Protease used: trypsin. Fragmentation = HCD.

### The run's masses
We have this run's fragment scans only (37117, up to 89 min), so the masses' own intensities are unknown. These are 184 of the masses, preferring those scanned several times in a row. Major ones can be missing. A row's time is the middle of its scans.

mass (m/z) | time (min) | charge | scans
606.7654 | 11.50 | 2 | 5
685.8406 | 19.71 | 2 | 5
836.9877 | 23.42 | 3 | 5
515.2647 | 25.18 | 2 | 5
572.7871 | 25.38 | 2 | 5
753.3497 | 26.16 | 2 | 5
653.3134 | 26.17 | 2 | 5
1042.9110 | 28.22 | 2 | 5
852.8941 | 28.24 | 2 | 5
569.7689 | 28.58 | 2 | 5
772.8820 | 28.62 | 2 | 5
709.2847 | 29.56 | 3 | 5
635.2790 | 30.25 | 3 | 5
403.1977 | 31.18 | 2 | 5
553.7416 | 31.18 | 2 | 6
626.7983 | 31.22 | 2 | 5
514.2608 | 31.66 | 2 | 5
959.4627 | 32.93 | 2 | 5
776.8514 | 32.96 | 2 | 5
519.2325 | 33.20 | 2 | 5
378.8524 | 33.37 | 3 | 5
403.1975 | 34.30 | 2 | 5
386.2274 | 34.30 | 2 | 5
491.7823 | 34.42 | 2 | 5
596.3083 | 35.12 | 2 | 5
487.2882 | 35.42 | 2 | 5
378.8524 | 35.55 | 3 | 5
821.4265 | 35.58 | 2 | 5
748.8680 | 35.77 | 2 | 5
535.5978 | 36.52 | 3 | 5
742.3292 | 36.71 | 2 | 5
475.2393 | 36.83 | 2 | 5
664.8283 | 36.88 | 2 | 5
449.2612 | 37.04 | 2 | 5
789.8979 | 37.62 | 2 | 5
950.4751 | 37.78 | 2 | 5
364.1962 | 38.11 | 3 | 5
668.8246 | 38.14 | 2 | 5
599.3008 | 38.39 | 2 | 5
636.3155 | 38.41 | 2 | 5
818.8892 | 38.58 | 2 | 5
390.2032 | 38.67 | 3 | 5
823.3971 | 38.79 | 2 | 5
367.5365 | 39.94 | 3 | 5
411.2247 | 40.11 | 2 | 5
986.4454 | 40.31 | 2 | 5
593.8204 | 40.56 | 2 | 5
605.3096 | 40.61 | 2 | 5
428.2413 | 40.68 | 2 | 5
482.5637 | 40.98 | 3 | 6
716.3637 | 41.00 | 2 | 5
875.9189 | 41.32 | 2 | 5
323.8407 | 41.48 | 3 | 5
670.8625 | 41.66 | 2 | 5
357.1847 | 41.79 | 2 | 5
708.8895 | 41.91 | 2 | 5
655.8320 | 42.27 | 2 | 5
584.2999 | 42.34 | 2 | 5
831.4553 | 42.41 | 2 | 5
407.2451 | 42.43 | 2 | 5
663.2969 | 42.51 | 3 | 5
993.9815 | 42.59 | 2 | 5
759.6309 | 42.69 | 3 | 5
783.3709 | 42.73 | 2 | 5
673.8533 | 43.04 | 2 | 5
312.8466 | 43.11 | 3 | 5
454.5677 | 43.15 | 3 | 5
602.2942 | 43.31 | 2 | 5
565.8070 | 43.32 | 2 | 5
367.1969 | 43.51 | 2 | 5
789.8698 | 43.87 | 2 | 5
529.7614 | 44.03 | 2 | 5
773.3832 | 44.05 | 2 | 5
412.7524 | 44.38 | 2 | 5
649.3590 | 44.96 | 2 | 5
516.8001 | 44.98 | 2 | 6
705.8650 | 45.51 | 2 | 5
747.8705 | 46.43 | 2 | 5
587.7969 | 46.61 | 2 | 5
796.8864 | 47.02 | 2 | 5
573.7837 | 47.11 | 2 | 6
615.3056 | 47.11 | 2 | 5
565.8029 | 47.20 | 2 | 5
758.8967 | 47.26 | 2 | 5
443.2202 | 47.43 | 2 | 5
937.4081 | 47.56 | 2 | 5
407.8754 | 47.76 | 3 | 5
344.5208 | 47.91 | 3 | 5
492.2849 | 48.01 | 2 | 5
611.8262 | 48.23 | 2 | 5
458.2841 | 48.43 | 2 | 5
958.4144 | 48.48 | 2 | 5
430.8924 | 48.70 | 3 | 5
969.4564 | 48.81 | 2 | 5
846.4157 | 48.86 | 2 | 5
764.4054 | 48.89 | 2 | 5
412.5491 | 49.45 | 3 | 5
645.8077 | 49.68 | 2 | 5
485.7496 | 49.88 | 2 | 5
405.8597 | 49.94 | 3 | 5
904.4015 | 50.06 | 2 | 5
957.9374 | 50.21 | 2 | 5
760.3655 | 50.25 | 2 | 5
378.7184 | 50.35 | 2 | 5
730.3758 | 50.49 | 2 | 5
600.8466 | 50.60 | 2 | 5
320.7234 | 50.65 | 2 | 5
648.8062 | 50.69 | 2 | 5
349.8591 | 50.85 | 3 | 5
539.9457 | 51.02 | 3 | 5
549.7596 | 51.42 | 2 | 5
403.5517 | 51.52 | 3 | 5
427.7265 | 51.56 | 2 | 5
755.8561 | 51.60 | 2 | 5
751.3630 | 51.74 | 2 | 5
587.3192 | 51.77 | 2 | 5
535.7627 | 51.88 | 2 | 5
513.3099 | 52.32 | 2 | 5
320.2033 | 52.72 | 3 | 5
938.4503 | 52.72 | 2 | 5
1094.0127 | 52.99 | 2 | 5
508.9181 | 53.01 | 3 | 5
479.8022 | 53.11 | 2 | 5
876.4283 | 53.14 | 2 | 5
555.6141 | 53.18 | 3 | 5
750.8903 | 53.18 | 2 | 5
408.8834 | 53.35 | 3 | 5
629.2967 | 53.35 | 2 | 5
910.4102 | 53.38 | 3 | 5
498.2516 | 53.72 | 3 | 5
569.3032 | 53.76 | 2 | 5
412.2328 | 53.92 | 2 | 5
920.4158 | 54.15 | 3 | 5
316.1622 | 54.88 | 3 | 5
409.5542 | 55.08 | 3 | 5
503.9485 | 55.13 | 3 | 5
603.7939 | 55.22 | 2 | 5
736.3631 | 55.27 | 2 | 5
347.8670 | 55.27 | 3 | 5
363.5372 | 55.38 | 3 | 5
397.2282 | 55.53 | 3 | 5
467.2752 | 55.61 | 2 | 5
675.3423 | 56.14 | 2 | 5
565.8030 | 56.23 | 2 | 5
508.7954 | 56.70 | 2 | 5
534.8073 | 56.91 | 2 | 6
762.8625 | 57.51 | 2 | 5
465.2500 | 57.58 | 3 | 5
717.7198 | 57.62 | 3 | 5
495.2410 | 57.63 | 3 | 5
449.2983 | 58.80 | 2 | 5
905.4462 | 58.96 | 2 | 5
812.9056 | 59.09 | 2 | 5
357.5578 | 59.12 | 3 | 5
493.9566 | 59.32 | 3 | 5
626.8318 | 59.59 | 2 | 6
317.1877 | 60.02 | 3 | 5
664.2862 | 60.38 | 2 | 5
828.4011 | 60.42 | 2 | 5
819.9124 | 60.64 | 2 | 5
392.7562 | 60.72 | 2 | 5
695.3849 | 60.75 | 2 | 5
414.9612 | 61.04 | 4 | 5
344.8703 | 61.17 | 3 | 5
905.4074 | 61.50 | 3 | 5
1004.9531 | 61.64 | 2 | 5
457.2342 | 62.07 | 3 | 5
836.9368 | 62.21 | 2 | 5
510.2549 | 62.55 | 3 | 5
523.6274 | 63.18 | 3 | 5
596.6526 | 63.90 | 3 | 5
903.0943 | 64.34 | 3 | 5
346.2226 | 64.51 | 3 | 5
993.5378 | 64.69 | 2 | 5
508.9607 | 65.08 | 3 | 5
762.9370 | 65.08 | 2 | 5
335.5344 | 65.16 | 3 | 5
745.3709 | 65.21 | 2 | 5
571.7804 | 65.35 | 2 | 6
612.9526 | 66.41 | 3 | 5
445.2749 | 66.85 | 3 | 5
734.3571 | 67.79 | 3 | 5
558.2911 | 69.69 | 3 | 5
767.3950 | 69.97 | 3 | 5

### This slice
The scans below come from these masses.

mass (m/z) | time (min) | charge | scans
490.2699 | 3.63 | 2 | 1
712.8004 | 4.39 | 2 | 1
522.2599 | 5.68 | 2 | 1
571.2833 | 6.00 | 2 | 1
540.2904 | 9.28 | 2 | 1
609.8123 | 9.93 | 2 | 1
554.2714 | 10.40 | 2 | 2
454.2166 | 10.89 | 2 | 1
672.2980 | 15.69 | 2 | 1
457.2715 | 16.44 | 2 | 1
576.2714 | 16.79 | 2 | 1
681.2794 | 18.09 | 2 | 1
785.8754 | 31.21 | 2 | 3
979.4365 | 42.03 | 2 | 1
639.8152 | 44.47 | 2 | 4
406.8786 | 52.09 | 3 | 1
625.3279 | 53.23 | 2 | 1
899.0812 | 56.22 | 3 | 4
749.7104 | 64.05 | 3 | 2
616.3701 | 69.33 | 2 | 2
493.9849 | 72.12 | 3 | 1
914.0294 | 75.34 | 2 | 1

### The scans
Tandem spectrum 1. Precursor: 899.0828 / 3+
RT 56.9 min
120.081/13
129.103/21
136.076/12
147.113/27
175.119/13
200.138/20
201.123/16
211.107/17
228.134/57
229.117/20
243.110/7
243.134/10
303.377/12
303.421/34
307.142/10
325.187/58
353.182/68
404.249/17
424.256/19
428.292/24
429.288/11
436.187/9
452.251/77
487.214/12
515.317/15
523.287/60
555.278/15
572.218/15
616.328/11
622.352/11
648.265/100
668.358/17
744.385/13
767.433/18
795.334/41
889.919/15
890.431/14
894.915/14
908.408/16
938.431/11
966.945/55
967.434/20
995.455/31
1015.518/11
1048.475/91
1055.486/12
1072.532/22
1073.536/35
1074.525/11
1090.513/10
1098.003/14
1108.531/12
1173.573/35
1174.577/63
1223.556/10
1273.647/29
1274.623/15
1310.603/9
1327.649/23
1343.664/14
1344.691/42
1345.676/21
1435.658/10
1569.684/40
Interpretation: IDASNVYGSSEEEEDNLRAPDGSLK (0.90)
Peak labels:
y(1)	147.113
y(4)	404.249
y(6)	616.328
y(16)²⁺	894.915
y(17)²⁺	938.431
y(18)²⁺	966.945
y(19)²⁺	1048.475
y(20)²⁺	1098.003
b(2)	229.117
y(1)-H2O	129.103
b(2)-H2O	211.107
a(2)	201.123
imm. Y	136.076

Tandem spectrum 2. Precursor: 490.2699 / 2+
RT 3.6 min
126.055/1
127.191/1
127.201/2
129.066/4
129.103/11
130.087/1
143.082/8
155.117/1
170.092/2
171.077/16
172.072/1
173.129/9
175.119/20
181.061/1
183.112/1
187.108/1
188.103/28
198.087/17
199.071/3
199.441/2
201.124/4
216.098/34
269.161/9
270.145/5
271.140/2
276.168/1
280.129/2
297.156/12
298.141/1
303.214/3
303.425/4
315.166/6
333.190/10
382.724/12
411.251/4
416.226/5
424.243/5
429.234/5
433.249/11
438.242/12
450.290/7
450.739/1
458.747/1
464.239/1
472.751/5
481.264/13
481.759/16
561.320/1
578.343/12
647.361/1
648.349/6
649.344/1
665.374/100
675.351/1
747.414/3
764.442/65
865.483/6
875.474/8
Interpretation: NTVSQFKR (0.99)
Peak labels:
y(1)	175.119
y(2)	303.214
y(4)	578.343
y(5)	665.374
y(5)²⁺	333.190
y(6)	764.442
y(6)²⁺	382.724
y(7)	865.483
y(7)²⁺	433.249
b(2)	216.098
b(3)	315.166
y(4)-NH3	561.320
y(5)-H2O	647.361
y(5)-NH3	648.349
y(6)-NH3	747.414
y(7)-H2O²⁺	424.243
b(2)-H2O	198.087
b(2)-NH3	199.071
b(3)-H2O	297.156
b(3)-NH3	298.141
a(2)	188.103
precursor-H2O²⁺	481.264
precursor-NH3²⁺	481.759
internal TV-CO	173.129
internal TV-H2O	183.112
internal VS	187.108
internal TV	201.124

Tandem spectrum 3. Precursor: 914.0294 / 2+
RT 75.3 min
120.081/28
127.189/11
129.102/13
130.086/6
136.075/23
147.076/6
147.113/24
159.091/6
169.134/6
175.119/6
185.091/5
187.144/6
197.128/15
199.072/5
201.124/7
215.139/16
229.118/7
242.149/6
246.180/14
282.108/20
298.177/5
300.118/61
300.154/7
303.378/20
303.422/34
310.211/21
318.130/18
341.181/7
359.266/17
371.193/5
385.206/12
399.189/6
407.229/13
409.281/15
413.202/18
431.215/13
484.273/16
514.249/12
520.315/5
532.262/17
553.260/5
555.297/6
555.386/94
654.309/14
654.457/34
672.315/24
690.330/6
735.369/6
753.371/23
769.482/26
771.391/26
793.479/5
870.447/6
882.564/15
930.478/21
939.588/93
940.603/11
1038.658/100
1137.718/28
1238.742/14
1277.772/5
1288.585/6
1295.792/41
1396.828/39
Interpretation: DTTLTGTVVGLDVPVLVK (0.99)
Peak labels:
y(1)	147.113
y(2)	246.180
y(3)	359.266
y(5)	555.386
y(6)	654.457
y(7)	769.482
y(8)	882.564
y(9)	939.588
y(10)	1038.658
y(11)	1137.718
y(13)	1295.792
y(14)	1396.828
b(3)	318.130
b(4)	431.215
b(5)	532.262
b(7)	690.330
y(1)-H2O	129.102
y(1)-NH3	130.086
y(13)-H2O	1277.772
b(2)-H2O	199.072
b(3)-H2O	300.118
b(4)-H2O	413.202
b(5)-H2O	514.249
b(7)-H2O	672.315
b(8)-H2O	771.391
b(9)-H2O	870.447
internal VP-CO	169.134
internal TL-CO	187.144
internal VP	197.128
internal TV	201.124
internal TL	215.139
internal LD	229.118
internal PVL	310.211
internal VGLD	385.206
internal VPVL	409.281

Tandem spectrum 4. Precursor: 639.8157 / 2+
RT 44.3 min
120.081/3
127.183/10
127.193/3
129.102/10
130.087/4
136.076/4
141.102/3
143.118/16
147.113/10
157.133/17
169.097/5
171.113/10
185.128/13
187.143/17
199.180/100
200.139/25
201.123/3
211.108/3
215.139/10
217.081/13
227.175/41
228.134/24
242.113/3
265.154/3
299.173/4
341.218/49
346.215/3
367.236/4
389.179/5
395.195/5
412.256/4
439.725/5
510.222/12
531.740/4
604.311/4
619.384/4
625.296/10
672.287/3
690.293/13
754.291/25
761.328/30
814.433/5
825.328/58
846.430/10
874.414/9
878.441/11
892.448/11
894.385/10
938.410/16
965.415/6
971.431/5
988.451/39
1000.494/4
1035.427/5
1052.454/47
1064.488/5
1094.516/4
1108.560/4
Interpretation: LINLAEDDM[Oxidation]TK (0.99)
Peak labels:
y(1)	147.113
y(3)	395.195
y(4)	510.222
y(6)	754.291
y(7)	825.328
y(8)	938.410
y(9)	1052.454
b(2)	227.175
b(3)	341.218
y(1)-H2O	129.102
y(1)-NH3	130.087
y(6)-CH4SO	690.293
y(7)-CH4SO	761.328
y(8)-CH4SO	874.414
y(9)-CH4SO	988.451
y(9)-NH3	1035.427
a(2)	199.180
internal LA-CO	157.133
internal LA	185.128
internal IN-CO	200.139
internal IN	228.134
internal NLA	299.173
internal INLA	412.256

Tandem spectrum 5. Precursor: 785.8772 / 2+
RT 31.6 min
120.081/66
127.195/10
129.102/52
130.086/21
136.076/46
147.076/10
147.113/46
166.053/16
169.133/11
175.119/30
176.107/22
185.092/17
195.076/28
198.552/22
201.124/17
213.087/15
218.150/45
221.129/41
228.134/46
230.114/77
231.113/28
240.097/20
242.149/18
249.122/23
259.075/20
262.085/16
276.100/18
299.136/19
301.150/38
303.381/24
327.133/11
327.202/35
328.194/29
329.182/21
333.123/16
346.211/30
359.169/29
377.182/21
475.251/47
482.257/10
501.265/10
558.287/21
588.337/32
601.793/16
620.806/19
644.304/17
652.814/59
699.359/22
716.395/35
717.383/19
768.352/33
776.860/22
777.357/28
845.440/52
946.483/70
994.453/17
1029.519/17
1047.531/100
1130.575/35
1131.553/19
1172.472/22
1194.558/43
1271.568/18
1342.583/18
Interpretation: FTQM[Oxidation]TTEQLEQAK (0.99)
Peak labels:
y(1)	147.113
y(2)	218.150
y(3)	346.211
y(4)	475.251
y(5)	588.337
y(6)	716.395
y(7)	845.440
y(8)	946.483
y(9)	1047.531
y(10)	1194.558
b(2)	249.122
b(3)	377.182
y(1)-H2O	129.102
y(1)-NH3	130.086
y(2)-NH3	201.124
y(3)-NH3	329.182
y(9)-H2O	1029.519
y(10)-CH4SO	1130.575
y(11)-H2O²⁺	652.814
b(2)-H2O	231.113
b(3)-H2O	359.169
a(2)	221.129
precursor-NH3²⁺	777.357
internal TQ	230.114
internal QL	242.149
internal QM[Oxidation]	276.100
imm. F	120.081

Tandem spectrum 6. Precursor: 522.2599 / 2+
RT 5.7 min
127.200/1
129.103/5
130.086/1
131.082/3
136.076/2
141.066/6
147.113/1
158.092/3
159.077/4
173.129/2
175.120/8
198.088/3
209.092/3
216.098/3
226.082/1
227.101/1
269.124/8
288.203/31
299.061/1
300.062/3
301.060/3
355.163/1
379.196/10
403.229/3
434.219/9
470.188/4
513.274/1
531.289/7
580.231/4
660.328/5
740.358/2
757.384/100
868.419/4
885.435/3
Interpretation: ASQPEQDIR (0.99)
Peak labels:
y(1)	175.120
y(2)	288.203
y(3)	403.229
y(4)	531.289
y(5)	660.328
y(6)	757.384
y(6)²⁺	379.196
y(7)	885.435
b(2)	159.077
y(1)-NH3	158.092
y(4)-H2O	513.274
y(6)-NH3	740.358
y(7)-NH3	868.419
y(7)-H2O²⁺	434.219
b(2)-H2O	141.066
b(3)-H2O	269.124
a(2)	131.082
internal SQ-H2O	198.088
internal PE-H2O	209.092
internal SQ	216.098
internal PE	227.101
internal QPE	355.163
internal PEQD	470.188

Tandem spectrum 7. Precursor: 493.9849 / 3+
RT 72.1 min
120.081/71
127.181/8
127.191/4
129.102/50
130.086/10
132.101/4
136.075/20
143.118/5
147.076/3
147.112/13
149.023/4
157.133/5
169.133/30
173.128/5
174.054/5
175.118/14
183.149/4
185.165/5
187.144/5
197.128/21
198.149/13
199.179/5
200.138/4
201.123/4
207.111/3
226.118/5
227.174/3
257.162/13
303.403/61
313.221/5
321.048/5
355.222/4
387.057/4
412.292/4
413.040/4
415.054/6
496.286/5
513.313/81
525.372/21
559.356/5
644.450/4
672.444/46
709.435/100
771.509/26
Interpretation: KAIVIFVPVPQIR (0.99)
Peak labels:
y(1)	175.118
y(4)	513.313
y(4)²⁺	257.162
y(6)	709.435
y(6)²⁺	355.222
b(2)	200.138
b(3)	313.221
b(4)	412.292
b(5)	525.372
b(6)	672.444
b(7)	771.509
y(4)-NH3	496.286
a(6)	644.450
internal VP-CO	169.133
internal VP	197.128
internal PQ	226.118
imm. F	120.081

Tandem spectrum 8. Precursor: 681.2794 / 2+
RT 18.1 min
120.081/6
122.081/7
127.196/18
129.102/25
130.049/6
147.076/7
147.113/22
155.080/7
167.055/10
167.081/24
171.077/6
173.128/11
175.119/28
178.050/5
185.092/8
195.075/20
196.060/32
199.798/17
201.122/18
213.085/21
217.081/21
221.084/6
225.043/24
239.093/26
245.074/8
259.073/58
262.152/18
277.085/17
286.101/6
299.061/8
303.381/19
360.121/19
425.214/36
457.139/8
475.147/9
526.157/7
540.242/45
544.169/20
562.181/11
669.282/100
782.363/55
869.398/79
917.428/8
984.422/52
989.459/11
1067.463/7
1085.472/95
Interpretation: EM[Oxidation]TDSIEDYSR (0.99)
Peak labels:
y(1)	175.119
y(2)	262.152
y(3)	425.214
y(4)	540.242
y(5)	669.282
y(6)	782.363
y(7)	869.398
y(8)	984.422
y(9)	1085.472
b(2)	277.085
y(9)-H2O	1067.463
b(2)-CH4SO	213.085
b(2)-H2O	259.073
b(3)-H2O	360.121
b(4)-H2O	475.147
b(5)-H2O	562.181
internal SI-CO	173.128
internal SI	201.122
internal TD	217.081

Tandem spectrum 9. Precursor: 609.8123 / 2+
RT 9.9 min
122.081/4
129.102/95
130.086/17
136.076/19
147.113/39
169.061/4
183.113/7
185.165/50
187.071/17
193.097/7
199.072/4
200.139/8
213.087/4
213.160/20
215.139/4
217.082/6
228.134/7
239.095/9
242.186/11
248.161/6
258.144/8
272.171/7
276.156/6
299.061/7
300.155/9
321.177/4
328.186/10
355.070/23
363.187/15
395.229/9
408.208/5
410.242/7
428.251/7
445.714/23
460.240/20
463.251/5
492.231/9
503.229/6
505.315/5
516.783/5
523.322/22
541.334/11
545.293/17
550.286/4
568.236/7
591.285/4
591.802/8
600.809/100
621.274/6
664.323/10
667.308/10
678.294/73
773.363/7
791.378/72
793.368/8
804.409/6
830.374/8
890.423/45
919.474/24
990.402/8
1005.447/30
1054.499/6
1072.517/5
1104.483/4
Interpretation: EGLKIGEESEK (0.99)
Peak labels:
y(1)	147.113
y(2)	276.156
y(3)	363.187
y(4)	492.231
y(5)	621.274
y(6)	678.294
y(7)	791.378
y(8)	919.474
y(8)²⁺	460.240
y(9)²⁺	516.783
y(10)²⁺	545.293
b(2)	187.071
b(3)	300.155
b(4)	428.251
b(5)	541.334
b(10)	1072.517
y(1)-H2O	129.102
y(1)-NH3	130.086
y(2)-H2O	258.144
y(7)-H2O	773.363
b(2)-H2O	169.061
b(4)-H2O	410.242
b(5)-H2O	523.322
b(10)-H2O	1054.499
precursor-H2O²⁺	600.809
internal ES-H2O	199.072
internal ES	217.082
internal LK	242.186

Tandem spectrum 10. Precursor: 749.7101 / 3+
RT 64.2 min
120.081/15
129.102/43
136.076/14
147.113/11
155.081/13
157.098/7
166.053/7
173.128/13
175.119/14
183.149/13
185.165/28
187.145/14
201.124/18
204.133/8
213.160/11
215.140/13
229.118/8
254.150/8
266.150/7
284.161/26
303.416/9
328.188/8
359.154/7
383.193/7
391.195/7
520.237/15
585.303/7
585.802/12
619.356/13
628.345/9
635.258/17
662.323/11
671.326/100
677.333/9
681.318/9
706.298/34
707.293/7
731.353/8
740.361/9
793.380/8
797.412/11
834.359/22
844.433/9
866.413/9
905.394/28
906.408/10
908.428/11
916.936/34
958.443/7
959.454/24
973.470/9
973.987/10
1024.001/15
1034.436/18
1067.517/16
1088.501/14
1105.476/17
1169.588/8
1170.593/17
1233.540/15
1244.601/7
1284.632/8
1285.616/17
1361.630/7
Interpretation: LSTITEQLKQAEAQADESER (0.99)
Peak labels:
y(1)	175.119
y(3)	391.195
y(4)	520.237
y(5)	635.258
y(6)	706.298
y(7)	834.359
y(8)	905.394
y(9)	1034.436
y(10)	1105.476
y(11)	1233.540
y(12)	1361.630
y(12)²⁺	681.318
y(15)²⁺	866.413
y(16)²⁺	916.936
y(17)²⁺	973.470
y(18)²⁺	1024.001
y(19)²⁺	1067.517
b(2)	201.124
y(14)-NH3²⁺	793.380
y(16)-NH3²⁺	908.428
b(3)-H2O	284.161
a(2)	173.128
internal TEQ	359.154

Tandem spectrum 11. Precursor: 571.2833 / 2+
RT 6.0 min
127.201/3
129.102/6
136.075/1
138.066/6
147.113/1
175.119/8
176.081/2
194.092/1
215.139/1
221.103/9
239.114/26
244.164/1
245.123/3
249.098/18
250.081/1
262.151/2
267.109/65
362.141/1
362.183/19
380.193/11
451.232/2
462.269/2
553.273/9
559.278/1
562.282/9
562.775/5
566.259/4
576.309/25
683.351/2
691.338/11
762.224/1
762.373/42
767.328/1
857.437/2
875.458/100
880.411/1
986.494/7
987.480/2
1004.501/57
Interpretation: HEIADNSISR (0.99)
Peak labels:
y(1)	175.119
y(2)	262.151
y(4)	462.269
y(5)	576.309
y(6)	691.338
y(7)	762.373
y(8)	875.458
y(9)	1004.501
b(2)	267.109
b(3)	380.193
b(4)	451.232
b(5)	566.259
b(7)	767.328
b(8)	880.411
y(2)-NH3	245.123
y(5)-NH3	559.278
y(9)-H2O	986.494
y(9)-NH3	987.480
b(2)-H2O	249.098
b(3)-H2O	362.183
a(2)	239.114
precursor-H2O²⁺	562.282
precursor-NH3²⁺	562.775

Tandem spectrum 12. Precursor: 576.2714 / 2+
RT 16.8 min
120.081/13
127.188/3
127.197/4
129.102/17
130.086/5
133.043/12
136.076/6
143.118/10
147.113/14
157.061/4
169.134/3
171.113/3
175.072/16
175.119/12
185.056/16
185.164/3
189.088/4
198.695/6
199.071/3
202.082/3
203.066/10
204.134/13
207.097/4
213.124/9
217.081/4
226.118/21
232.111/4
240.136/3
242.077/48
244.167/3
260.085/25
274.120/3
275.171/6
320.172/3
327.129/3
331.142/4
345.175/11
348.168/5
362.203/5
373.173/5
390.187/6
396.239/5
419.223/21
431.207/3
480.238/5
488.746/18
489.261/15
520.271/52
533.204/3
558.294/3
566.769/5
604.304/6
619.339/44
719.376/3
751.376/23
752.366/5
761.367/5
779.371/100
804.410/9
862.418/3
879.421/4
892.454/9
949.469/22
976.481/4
Interpretation: DSGLC[Carbamidomethyl]VTGSAGK (0.99)
Peak labels:
y(1)	147.113
y(2)	204.134
y(3)	275.171
y(4)	362.203
y(5)	419.223
y(6)	520.271
y(7)	619.339
y(8)	779.371
y(8)²⁺	390.187
y(9)	892.454
y(10)	949.469
b(2)	203.066
b(3)	260.085
b(4)	373.173
b(5)	533.204
y(1)-H2O	129.102
y(1)-NH3	130.086
y(4)-NH3	345.175
y(8)-H2O	761.367
b(2)-H2O	185.056
b(3)-H2O	242.077
a(2)	175.072
internal GL-CO	143.118
internal GL	171.113
internal LC[Carbamidomethyl]	274.120
internal GLC[Carbamidomethyl]	331.142
imm. C(cam)	133.043

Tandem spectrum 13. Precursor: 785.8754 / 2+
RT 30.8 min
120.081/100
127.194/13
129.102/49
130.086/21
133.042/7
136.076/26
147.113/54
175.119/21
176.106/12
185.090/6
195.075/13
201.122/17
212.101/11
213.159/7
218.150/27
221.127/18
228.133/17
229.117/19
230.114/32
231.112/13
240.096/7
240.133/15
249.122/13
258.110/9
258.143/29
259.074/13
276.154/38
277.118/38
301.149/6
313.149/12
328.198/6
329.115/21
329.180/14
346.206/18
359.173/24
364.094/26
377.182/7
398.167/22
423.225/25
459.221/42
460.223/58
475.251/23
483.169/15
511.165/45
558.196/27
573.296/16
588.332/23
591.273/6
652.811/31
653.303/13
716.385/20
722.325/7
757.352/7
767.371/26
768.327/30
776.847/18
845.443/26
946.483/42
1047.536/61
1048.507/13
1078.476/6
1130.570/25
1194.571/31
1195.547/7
The same precursor as scan 5. Shared peaks include that scan's y(3), y(4), y(5), y(6), y(7), y(8), y(9) and y(10).
Interpretation: FTQM[Oxidation]TTEQLEQAK (0.99)
Peak labels:
y(1)	147.113
y(2)	218.150
y(3)	346.206
y(4)	475.251
y(5)	588.332
y(6)	716.385
y(7)	845.443
y(7)²⁺	423.225
y(8)	946.483
y(9)	1047.536
y(10)	1194.571
b(2)	249.122
b(3)	377.182
y(1)-H2O	129.102
y(1)-NH3	130.086
y(2)-NH3	201.122
y(3)-H2O	328.198
y(3)-NH3	329.180
y(10)-CH4SO	1130.570
y(11)-H2O²⁺	652.811
y(11)-NH3²⁺	653.303
b(2)-H2O	231.112
b(3)-H2O	359.173
b(4)-CH4SO	460.223
b(9)-H2O	1078.476
a(2)	221.127
internal TQ-H2O	212.101
internal TQ	230.114
internal EQ-H2O	240.096
internal EQ	258.110
imm. F	120.081

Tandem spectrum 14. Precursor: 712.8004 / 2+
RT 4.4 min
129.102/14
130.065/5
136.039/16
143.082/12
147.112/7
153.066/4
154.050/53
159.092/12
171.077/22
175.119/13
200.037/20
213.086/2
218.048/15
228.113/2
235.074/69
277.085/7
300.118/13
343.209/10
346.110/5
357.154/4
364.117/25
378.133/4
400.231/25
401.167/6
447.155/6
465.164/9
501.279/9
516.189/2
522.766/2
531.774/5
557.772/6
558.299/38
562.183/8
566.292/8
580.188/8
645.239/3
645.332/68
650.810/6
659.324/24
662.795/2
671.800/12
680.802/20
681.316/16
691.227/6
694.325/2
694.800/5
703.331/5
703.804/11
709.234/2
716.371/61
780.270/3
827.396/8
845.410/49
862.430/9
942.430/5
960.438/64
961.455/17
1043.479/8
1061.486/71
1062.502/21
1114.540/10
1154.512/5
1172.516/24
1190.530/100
Interpretation: SM[Oxidation]ETDEASGTGPAR (0.99)
Peak labels:
y(1)	175.119
y(3)	343.209
y(4)	400.231
y(5)	501.279
y(6)	558.299
y(7)	645.332
y(8)	716.371
y(9)	845.410
y(10)	960.438
y(11)	1061.486
y(12)	1190.530
b(2)	235.074
b(3)	364.117
b(4)	465.164
b(5)	580.188
b(6)	709.234
b(7)	780.270
y(9)-H2O	827.396
y(10)-H2O	942.430
y(11)-H2O	1043.479
y(12)-H2O	1172.516
b(2)-CH4SO	171.077
b(3)-CH4SO	300.118
b(3)-H2O	346.110
b(4)-CH4SO	401.167
b(4)-H2O	447.155
b(5)-H2O	562.183
b(6)-CH4SO	645.239
b(6)-H2O	691.227
precursor-CH4SO²⁺	680.802
internal M[Oxidation]E	277.085
internal M[Oxidation]ET	378.133

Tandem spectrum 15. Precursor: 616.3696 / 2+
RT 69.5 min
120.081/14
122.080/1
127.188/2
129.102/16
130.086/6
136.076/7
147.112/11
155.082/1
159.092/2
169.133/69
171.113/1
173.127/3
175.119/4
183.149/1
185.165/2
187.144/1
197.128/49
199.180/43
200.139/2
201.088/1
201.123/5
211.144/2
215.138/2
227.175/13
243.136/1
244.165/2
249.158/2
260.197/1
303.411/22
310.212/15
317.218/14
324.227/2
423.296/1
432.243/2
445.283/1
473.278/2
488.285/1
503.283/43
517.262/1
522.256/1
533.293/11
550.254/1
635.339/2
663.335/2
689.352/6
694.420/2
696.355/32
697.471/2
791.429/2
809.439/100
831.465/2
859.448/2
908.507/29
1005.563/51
Interpretation: LLPVLYTDGLK (0.99)
Peak labels:
y(1)	147.112
y(2)	260.197
y(3)	317.218
y(4)	432.243
y(5)	533.293
y(6)	696.355
y(7)	809.439
y(8)	908.507
y(9)	1005.563
y(9)²⁺	503.283
b(2)	227.175
b(3)	324.227
b(4)	423.296
y(1)-H2O	129.102
y(1)-NH3	130.086
y(7)-H2O	791.429
a(2)	199.180
internal PV-CO	169.133
internal GL	171.113
internal LP-CO	183.149
internal PV	197.128
internal LP	211.144
internal LPV	310.212
internal PVLY	473.278
internal PVLYTD	689.352
imm. Y	136.076

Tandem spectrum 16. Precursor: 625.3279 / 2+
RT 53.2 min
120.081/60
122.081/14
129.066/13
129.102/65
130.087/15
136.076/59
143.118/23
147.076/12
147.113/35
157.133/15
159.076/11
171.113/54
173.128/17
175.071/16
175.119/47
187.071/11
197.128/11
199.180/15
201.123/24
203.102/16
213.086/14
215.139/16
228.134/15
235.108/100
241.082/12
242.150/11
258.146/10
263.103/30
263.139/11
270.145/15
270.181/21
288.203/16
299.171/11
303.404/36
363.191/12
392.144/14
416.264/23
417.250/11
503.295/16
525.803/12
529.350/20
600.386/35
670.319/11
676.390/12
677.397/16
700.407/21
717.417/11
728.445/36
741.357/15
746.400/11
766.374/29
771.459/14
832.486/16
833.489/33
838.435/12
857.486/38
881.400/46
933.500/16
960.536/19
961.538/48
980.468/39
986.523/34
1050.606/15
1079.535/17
Interpretation: VAVVDYADIER (0.99)
Peak labels:
y(1)	175.119
y(3)	417.250
y(6)	766.374
y(7)	881.400
y(8)	980.468
y(9)	1079.535
b(2)	171.113
b(3)	270.181
a(2)	143.118
imm. Y	136.076

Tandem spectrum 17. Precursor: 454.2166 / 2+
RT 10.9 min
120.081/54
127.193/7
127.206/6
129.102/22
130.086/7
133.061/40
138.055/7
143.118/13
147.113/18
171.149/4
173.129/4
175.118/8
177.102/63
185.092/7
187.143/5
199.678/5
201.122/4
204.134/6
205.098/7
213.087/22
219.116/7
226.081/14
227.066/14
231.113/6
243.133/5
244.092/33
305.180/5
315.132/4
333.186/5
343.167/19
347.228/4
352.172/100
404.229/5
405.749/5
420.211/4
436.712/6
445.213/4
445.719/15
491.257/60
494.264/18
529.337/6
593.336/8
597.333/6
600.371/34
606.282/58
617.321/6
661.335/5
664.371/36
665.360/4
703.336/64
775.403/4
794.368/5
Interpretation: GFPDSAGTR (0.99)
Peak labels:
y(1)	175.118
y(3)	333.186
y(4)	404.229
y(5)	491.257
y(6)	606.282
y(7)	703.336
y(7)²⁺	352.172
b(2)	205.098
y(7)-H2O²⁺	343.167
a(2)	177.102
precursor-H2O²⁺	445.213
internal PD-CO	185.092
internal PD	213.087
imm. F	120.081

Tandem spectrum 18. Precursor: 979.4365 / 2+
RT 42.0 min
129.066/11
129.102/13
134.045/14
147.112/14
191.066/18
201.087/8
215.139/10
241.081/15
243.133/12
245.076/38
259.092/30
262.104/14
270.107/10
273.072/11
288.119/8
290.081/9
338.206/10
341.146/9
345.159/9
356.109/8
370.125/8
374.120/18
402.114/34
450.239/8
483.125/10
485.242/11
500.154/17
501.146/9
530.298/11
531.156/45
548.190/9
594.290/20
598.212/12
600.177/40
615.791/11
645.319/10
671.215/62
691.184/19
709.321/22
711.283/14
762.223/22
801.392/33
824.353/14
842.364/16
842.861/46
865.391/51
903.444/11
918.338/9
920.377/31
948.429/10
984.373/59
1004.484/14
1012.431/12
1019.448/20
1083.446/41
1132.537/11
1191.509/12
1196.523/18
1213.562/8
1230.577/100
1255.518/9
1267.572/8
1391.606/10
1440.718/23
Interpretation: EC[Carbamidomethyl]NNPLPETGGLNC[Carbamidomethyl]TGPK (0.90)
Peak labels:
y(1)	147.112
y(9)	903.444
y(10)	1004.484
y(12)	1230.577
y(12)²⁺	615.791
y(14)	1440.718
b(2)	290.081
y(1)-H2O	129.102
y(12)-NH3	1213.562
b(4)-H2O	500.154
b(4)-NH3	501.146
b(6)-NH3	711.283

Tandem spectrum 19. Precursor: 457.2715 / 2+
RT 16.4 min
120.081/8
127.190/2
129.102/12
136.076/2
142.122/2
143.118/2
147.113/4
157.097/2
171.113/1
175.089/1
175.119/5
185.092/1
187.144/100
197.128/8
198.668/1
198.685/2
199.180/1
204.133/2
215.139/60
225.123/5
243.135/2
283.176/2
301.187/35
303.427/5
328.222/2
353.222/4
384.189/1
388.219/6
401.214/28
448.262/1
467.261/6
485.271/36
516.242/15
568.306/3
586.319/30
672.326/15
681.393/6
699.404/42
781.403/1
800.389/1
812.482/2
Interpretation: TLITPSPGK (0.99)
Peak labels:
y(1)	147.113
y(2)	204.133
y(3)	301.187
y(4)	388.219
y(5)	485.271
y(6)	586.319
y(7)	699.404
y(8)	812.482
b(2)	215.139
b(3)	328.222
y(1)-H2O	129.102
y(3)-H2O	283.176
y(5)-H2O	467.261
y(6)-H2O	568.306
y(7)-H2O	681.393
b(2)-H2O	197.128
a(2)	187.144
precursor-H2O²⁺	448.262
internal PS-CO	157.097
internal PS	185.092

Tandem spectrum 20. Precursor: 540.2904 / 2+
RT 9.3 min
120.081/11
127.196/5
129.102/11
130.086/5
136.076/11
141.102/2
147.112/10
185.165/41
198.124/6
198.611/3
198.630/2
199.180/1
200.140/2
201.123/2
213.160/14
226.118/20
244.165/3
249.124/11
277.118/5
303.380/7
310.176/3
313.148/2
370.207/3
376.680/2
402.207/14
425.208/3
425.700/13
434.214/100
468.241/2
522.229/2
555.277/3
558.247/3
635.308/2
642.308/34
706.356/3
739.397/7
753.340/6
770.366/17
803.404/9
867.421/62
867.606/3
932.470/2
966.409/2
Interpretation: IVPQSSSAYK (0.99)
Peak labels:
y(1)	147.112
y(2)	310.176
y(4)	468.241
y(5)	555.277
y(6)	642.308
y(7)	770.366
y(8)	867.421
y(8)²⁺	434.214
b(2)	213.160
y(1)-H2O	129.102
y(1)-NH3	130.086
y(6)-NH3²⁺	313.148
y(7)-NH3	753.340
y(7)-H2O²⁺	376.680
y(8)-H2O²⁺	425.208
y(8)-NH3²⁺	425.700
a(2)	185.165
internal PQ-CO	198.124
internal PQ	226.118
imm. Y	136.076

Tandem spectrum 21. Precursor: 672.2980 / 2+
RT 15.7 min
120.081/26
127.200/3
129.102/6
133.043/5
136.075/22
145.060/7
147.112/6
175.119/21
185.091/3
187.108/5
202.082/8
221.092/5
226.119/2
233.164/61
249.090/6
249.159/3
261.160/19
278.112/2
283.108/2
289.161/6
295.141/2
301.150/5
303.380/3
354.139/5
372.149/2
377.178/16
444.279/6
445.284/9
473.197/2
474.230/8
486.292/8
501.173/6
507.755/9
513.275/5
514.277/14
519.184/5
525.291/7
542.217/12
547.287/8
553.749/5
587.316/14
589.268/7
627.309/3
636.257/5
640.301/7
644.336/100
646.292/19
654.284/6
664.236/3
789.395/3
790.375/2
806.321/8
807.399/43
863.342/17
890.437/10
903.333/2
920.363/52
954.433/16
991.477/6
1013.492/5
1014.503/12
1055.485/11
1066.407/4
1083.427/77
Interpretation: SGGSTM[Oxidation]YPGISDR (0.99)
Peak labels:
y(1)	175.119
y(3)	377.178
y(5)	547.287
y(6)	644.336
y(7)	807.399
y(8)	954.433
y(9)	1055.485
b(2)	145.060
b(3)	202.082
y(6)-NH3	627.309
y(7)-H2O	789.395
y(7)-NH3	790.375
y(8)-CH4SO	890.437
y(9)-CH4SO	991.477
b(5)-H2O	372.149
b(6)-CH4SO	473.197
b(6)-H2O	519.184
precursor-CH4SO²⁺	640.301
imm. Y	136.075

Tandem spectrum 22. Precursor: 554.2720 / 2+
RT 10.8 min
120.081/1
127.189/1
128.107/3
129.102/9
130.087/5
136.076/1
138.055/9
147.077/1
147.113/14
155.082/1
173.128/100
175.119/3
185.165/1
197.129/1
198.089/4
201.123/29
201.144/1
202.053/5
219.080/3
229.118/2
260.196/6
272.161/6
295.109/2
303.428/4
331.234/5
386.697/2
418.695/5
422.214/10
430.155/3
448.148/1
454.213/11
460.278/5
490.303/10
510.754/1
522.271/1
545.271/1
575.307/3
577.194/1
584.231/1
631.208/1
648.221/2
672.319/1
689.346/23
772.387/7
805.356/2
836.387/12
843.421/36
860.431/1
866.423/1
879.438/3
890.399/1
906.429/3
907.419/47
Interpretation: SIAM[Oxidation]NDEAIK (0.99)
Peak labels:
y(1)	147.113
y(2)	260.196
y(3)	331.234
y(4)	460.278
y(5)	575.307
y(6)	689.346
y(7)	836.387
y(7)²⁺	418.695
y(8)	907.419
y(8)²⁺	454.213
y(9)²⁺	510.754
b(2)	201.123
b(3)	272.161
y(1)-H2O	129.102
y(1)-NH3	130.087
y(6)-NH3	672.319
y(7)-CH4SO	772.387
y(7)-CH4SO²⁺	386.697
y(8)-CH4SO	843.421
y(8)-NH3	890.399
y(8)-CH4SO²⁺	422.214
a(2)	173.128
precursor-CH4SO²⁺	522.271
precursor-H2O²⁺	545.271
internal AM[Oxidation]	219.080
internal NDEA	430.155
internal AM[Oxidation]ND	448.148

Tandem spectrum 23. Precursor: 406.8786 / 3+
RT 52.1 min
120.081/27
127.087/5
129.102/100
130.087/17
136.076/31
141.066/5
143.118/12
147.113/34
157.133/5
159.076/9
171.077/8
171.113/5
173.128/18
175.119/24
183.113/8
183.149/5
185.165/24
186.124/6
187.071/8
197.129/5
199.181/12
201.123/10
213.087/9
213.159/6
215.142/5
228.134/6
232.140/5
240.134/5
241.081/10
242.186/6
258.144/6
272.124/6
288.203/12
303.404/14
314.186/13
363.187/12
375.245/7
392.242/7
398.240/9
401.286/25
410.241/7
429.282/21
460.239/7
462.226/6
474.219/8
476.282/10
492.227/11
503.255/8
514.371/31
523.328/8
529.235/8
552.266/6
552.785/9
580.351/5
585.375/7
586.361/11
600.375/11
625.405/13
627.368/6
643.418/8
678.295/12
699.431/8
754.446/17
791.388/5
The same neutral mass as scan 9, in a different charge state, but 42 min later. Recurring here: scan 9's b(2), y(1), y(3), y(4), y(6) and y(8)²⁺.
Interpretation: EGLKIGEESEK (0.99)
Peak labels:
y(1)	147.113
y(3)	363.187
y(4)	492.227
y(6)	678.295
y(8)²⁺	460.239
b(2)	187.071
y(1)-H2O	129.102
y(1)-NH3	130.087
y(2)-H2O	258.144
y(4)-H2O	474.219
b(4)-H2O	410.241
b(5)-H2O	523.328
b(6)-H2O	580.351
a(2)	159.076

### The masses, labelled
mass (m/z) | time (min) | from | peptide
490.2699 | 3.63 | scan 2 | NTVSQFKR
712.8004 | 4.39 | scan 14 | SM[Oxidation]ETDEASGTGPAR
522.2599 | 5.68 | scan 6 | ASQPEQDIR
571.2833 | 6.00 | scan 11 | HEIADNSISR
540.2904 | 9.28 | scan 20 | IVPQSSSAYK
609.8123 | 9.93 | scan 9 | EGLKIGEESEK
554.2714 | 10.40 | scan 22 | SIAM[Oxidation]NDEAIK
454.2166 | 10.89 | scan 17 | GFPDSAGTR
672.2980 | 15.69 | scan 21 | SGGSTM[Oxidation]YPGISDR
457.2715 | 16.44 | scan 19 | TLITPSPGK
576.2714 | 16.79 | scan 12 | DSGLC[Carbamidomethyl]VTGSAGK
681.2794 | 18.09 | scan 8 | EM[Oxidation]TDSIEDYSR
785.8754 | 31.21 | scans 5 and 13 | FTQM[Oxidation]TTEQLEQAK
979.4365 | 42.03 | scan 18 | EC[Carbamidomethyl]NNPLPETGGLNC[Carbamidomethyl]TGPK
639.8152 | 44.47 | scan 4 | LINLAEDDM[Oxidation]TK
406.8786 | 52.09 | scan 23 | EGLKIGEESEK
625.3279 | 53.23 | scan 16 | VAVVDYADIER
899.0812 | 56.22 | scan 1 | IDASNVYGSSEEEEDNLRAPDGSLK
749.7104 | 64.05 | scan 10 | LSTITEQLKQAEAQADESER
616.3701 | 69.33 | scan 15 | LLPVLYTDGLK
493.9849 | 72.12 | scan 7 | KAIVIFVPVPQIR
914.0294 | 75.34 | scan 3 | DTTLTGTVVGLDVPVLVK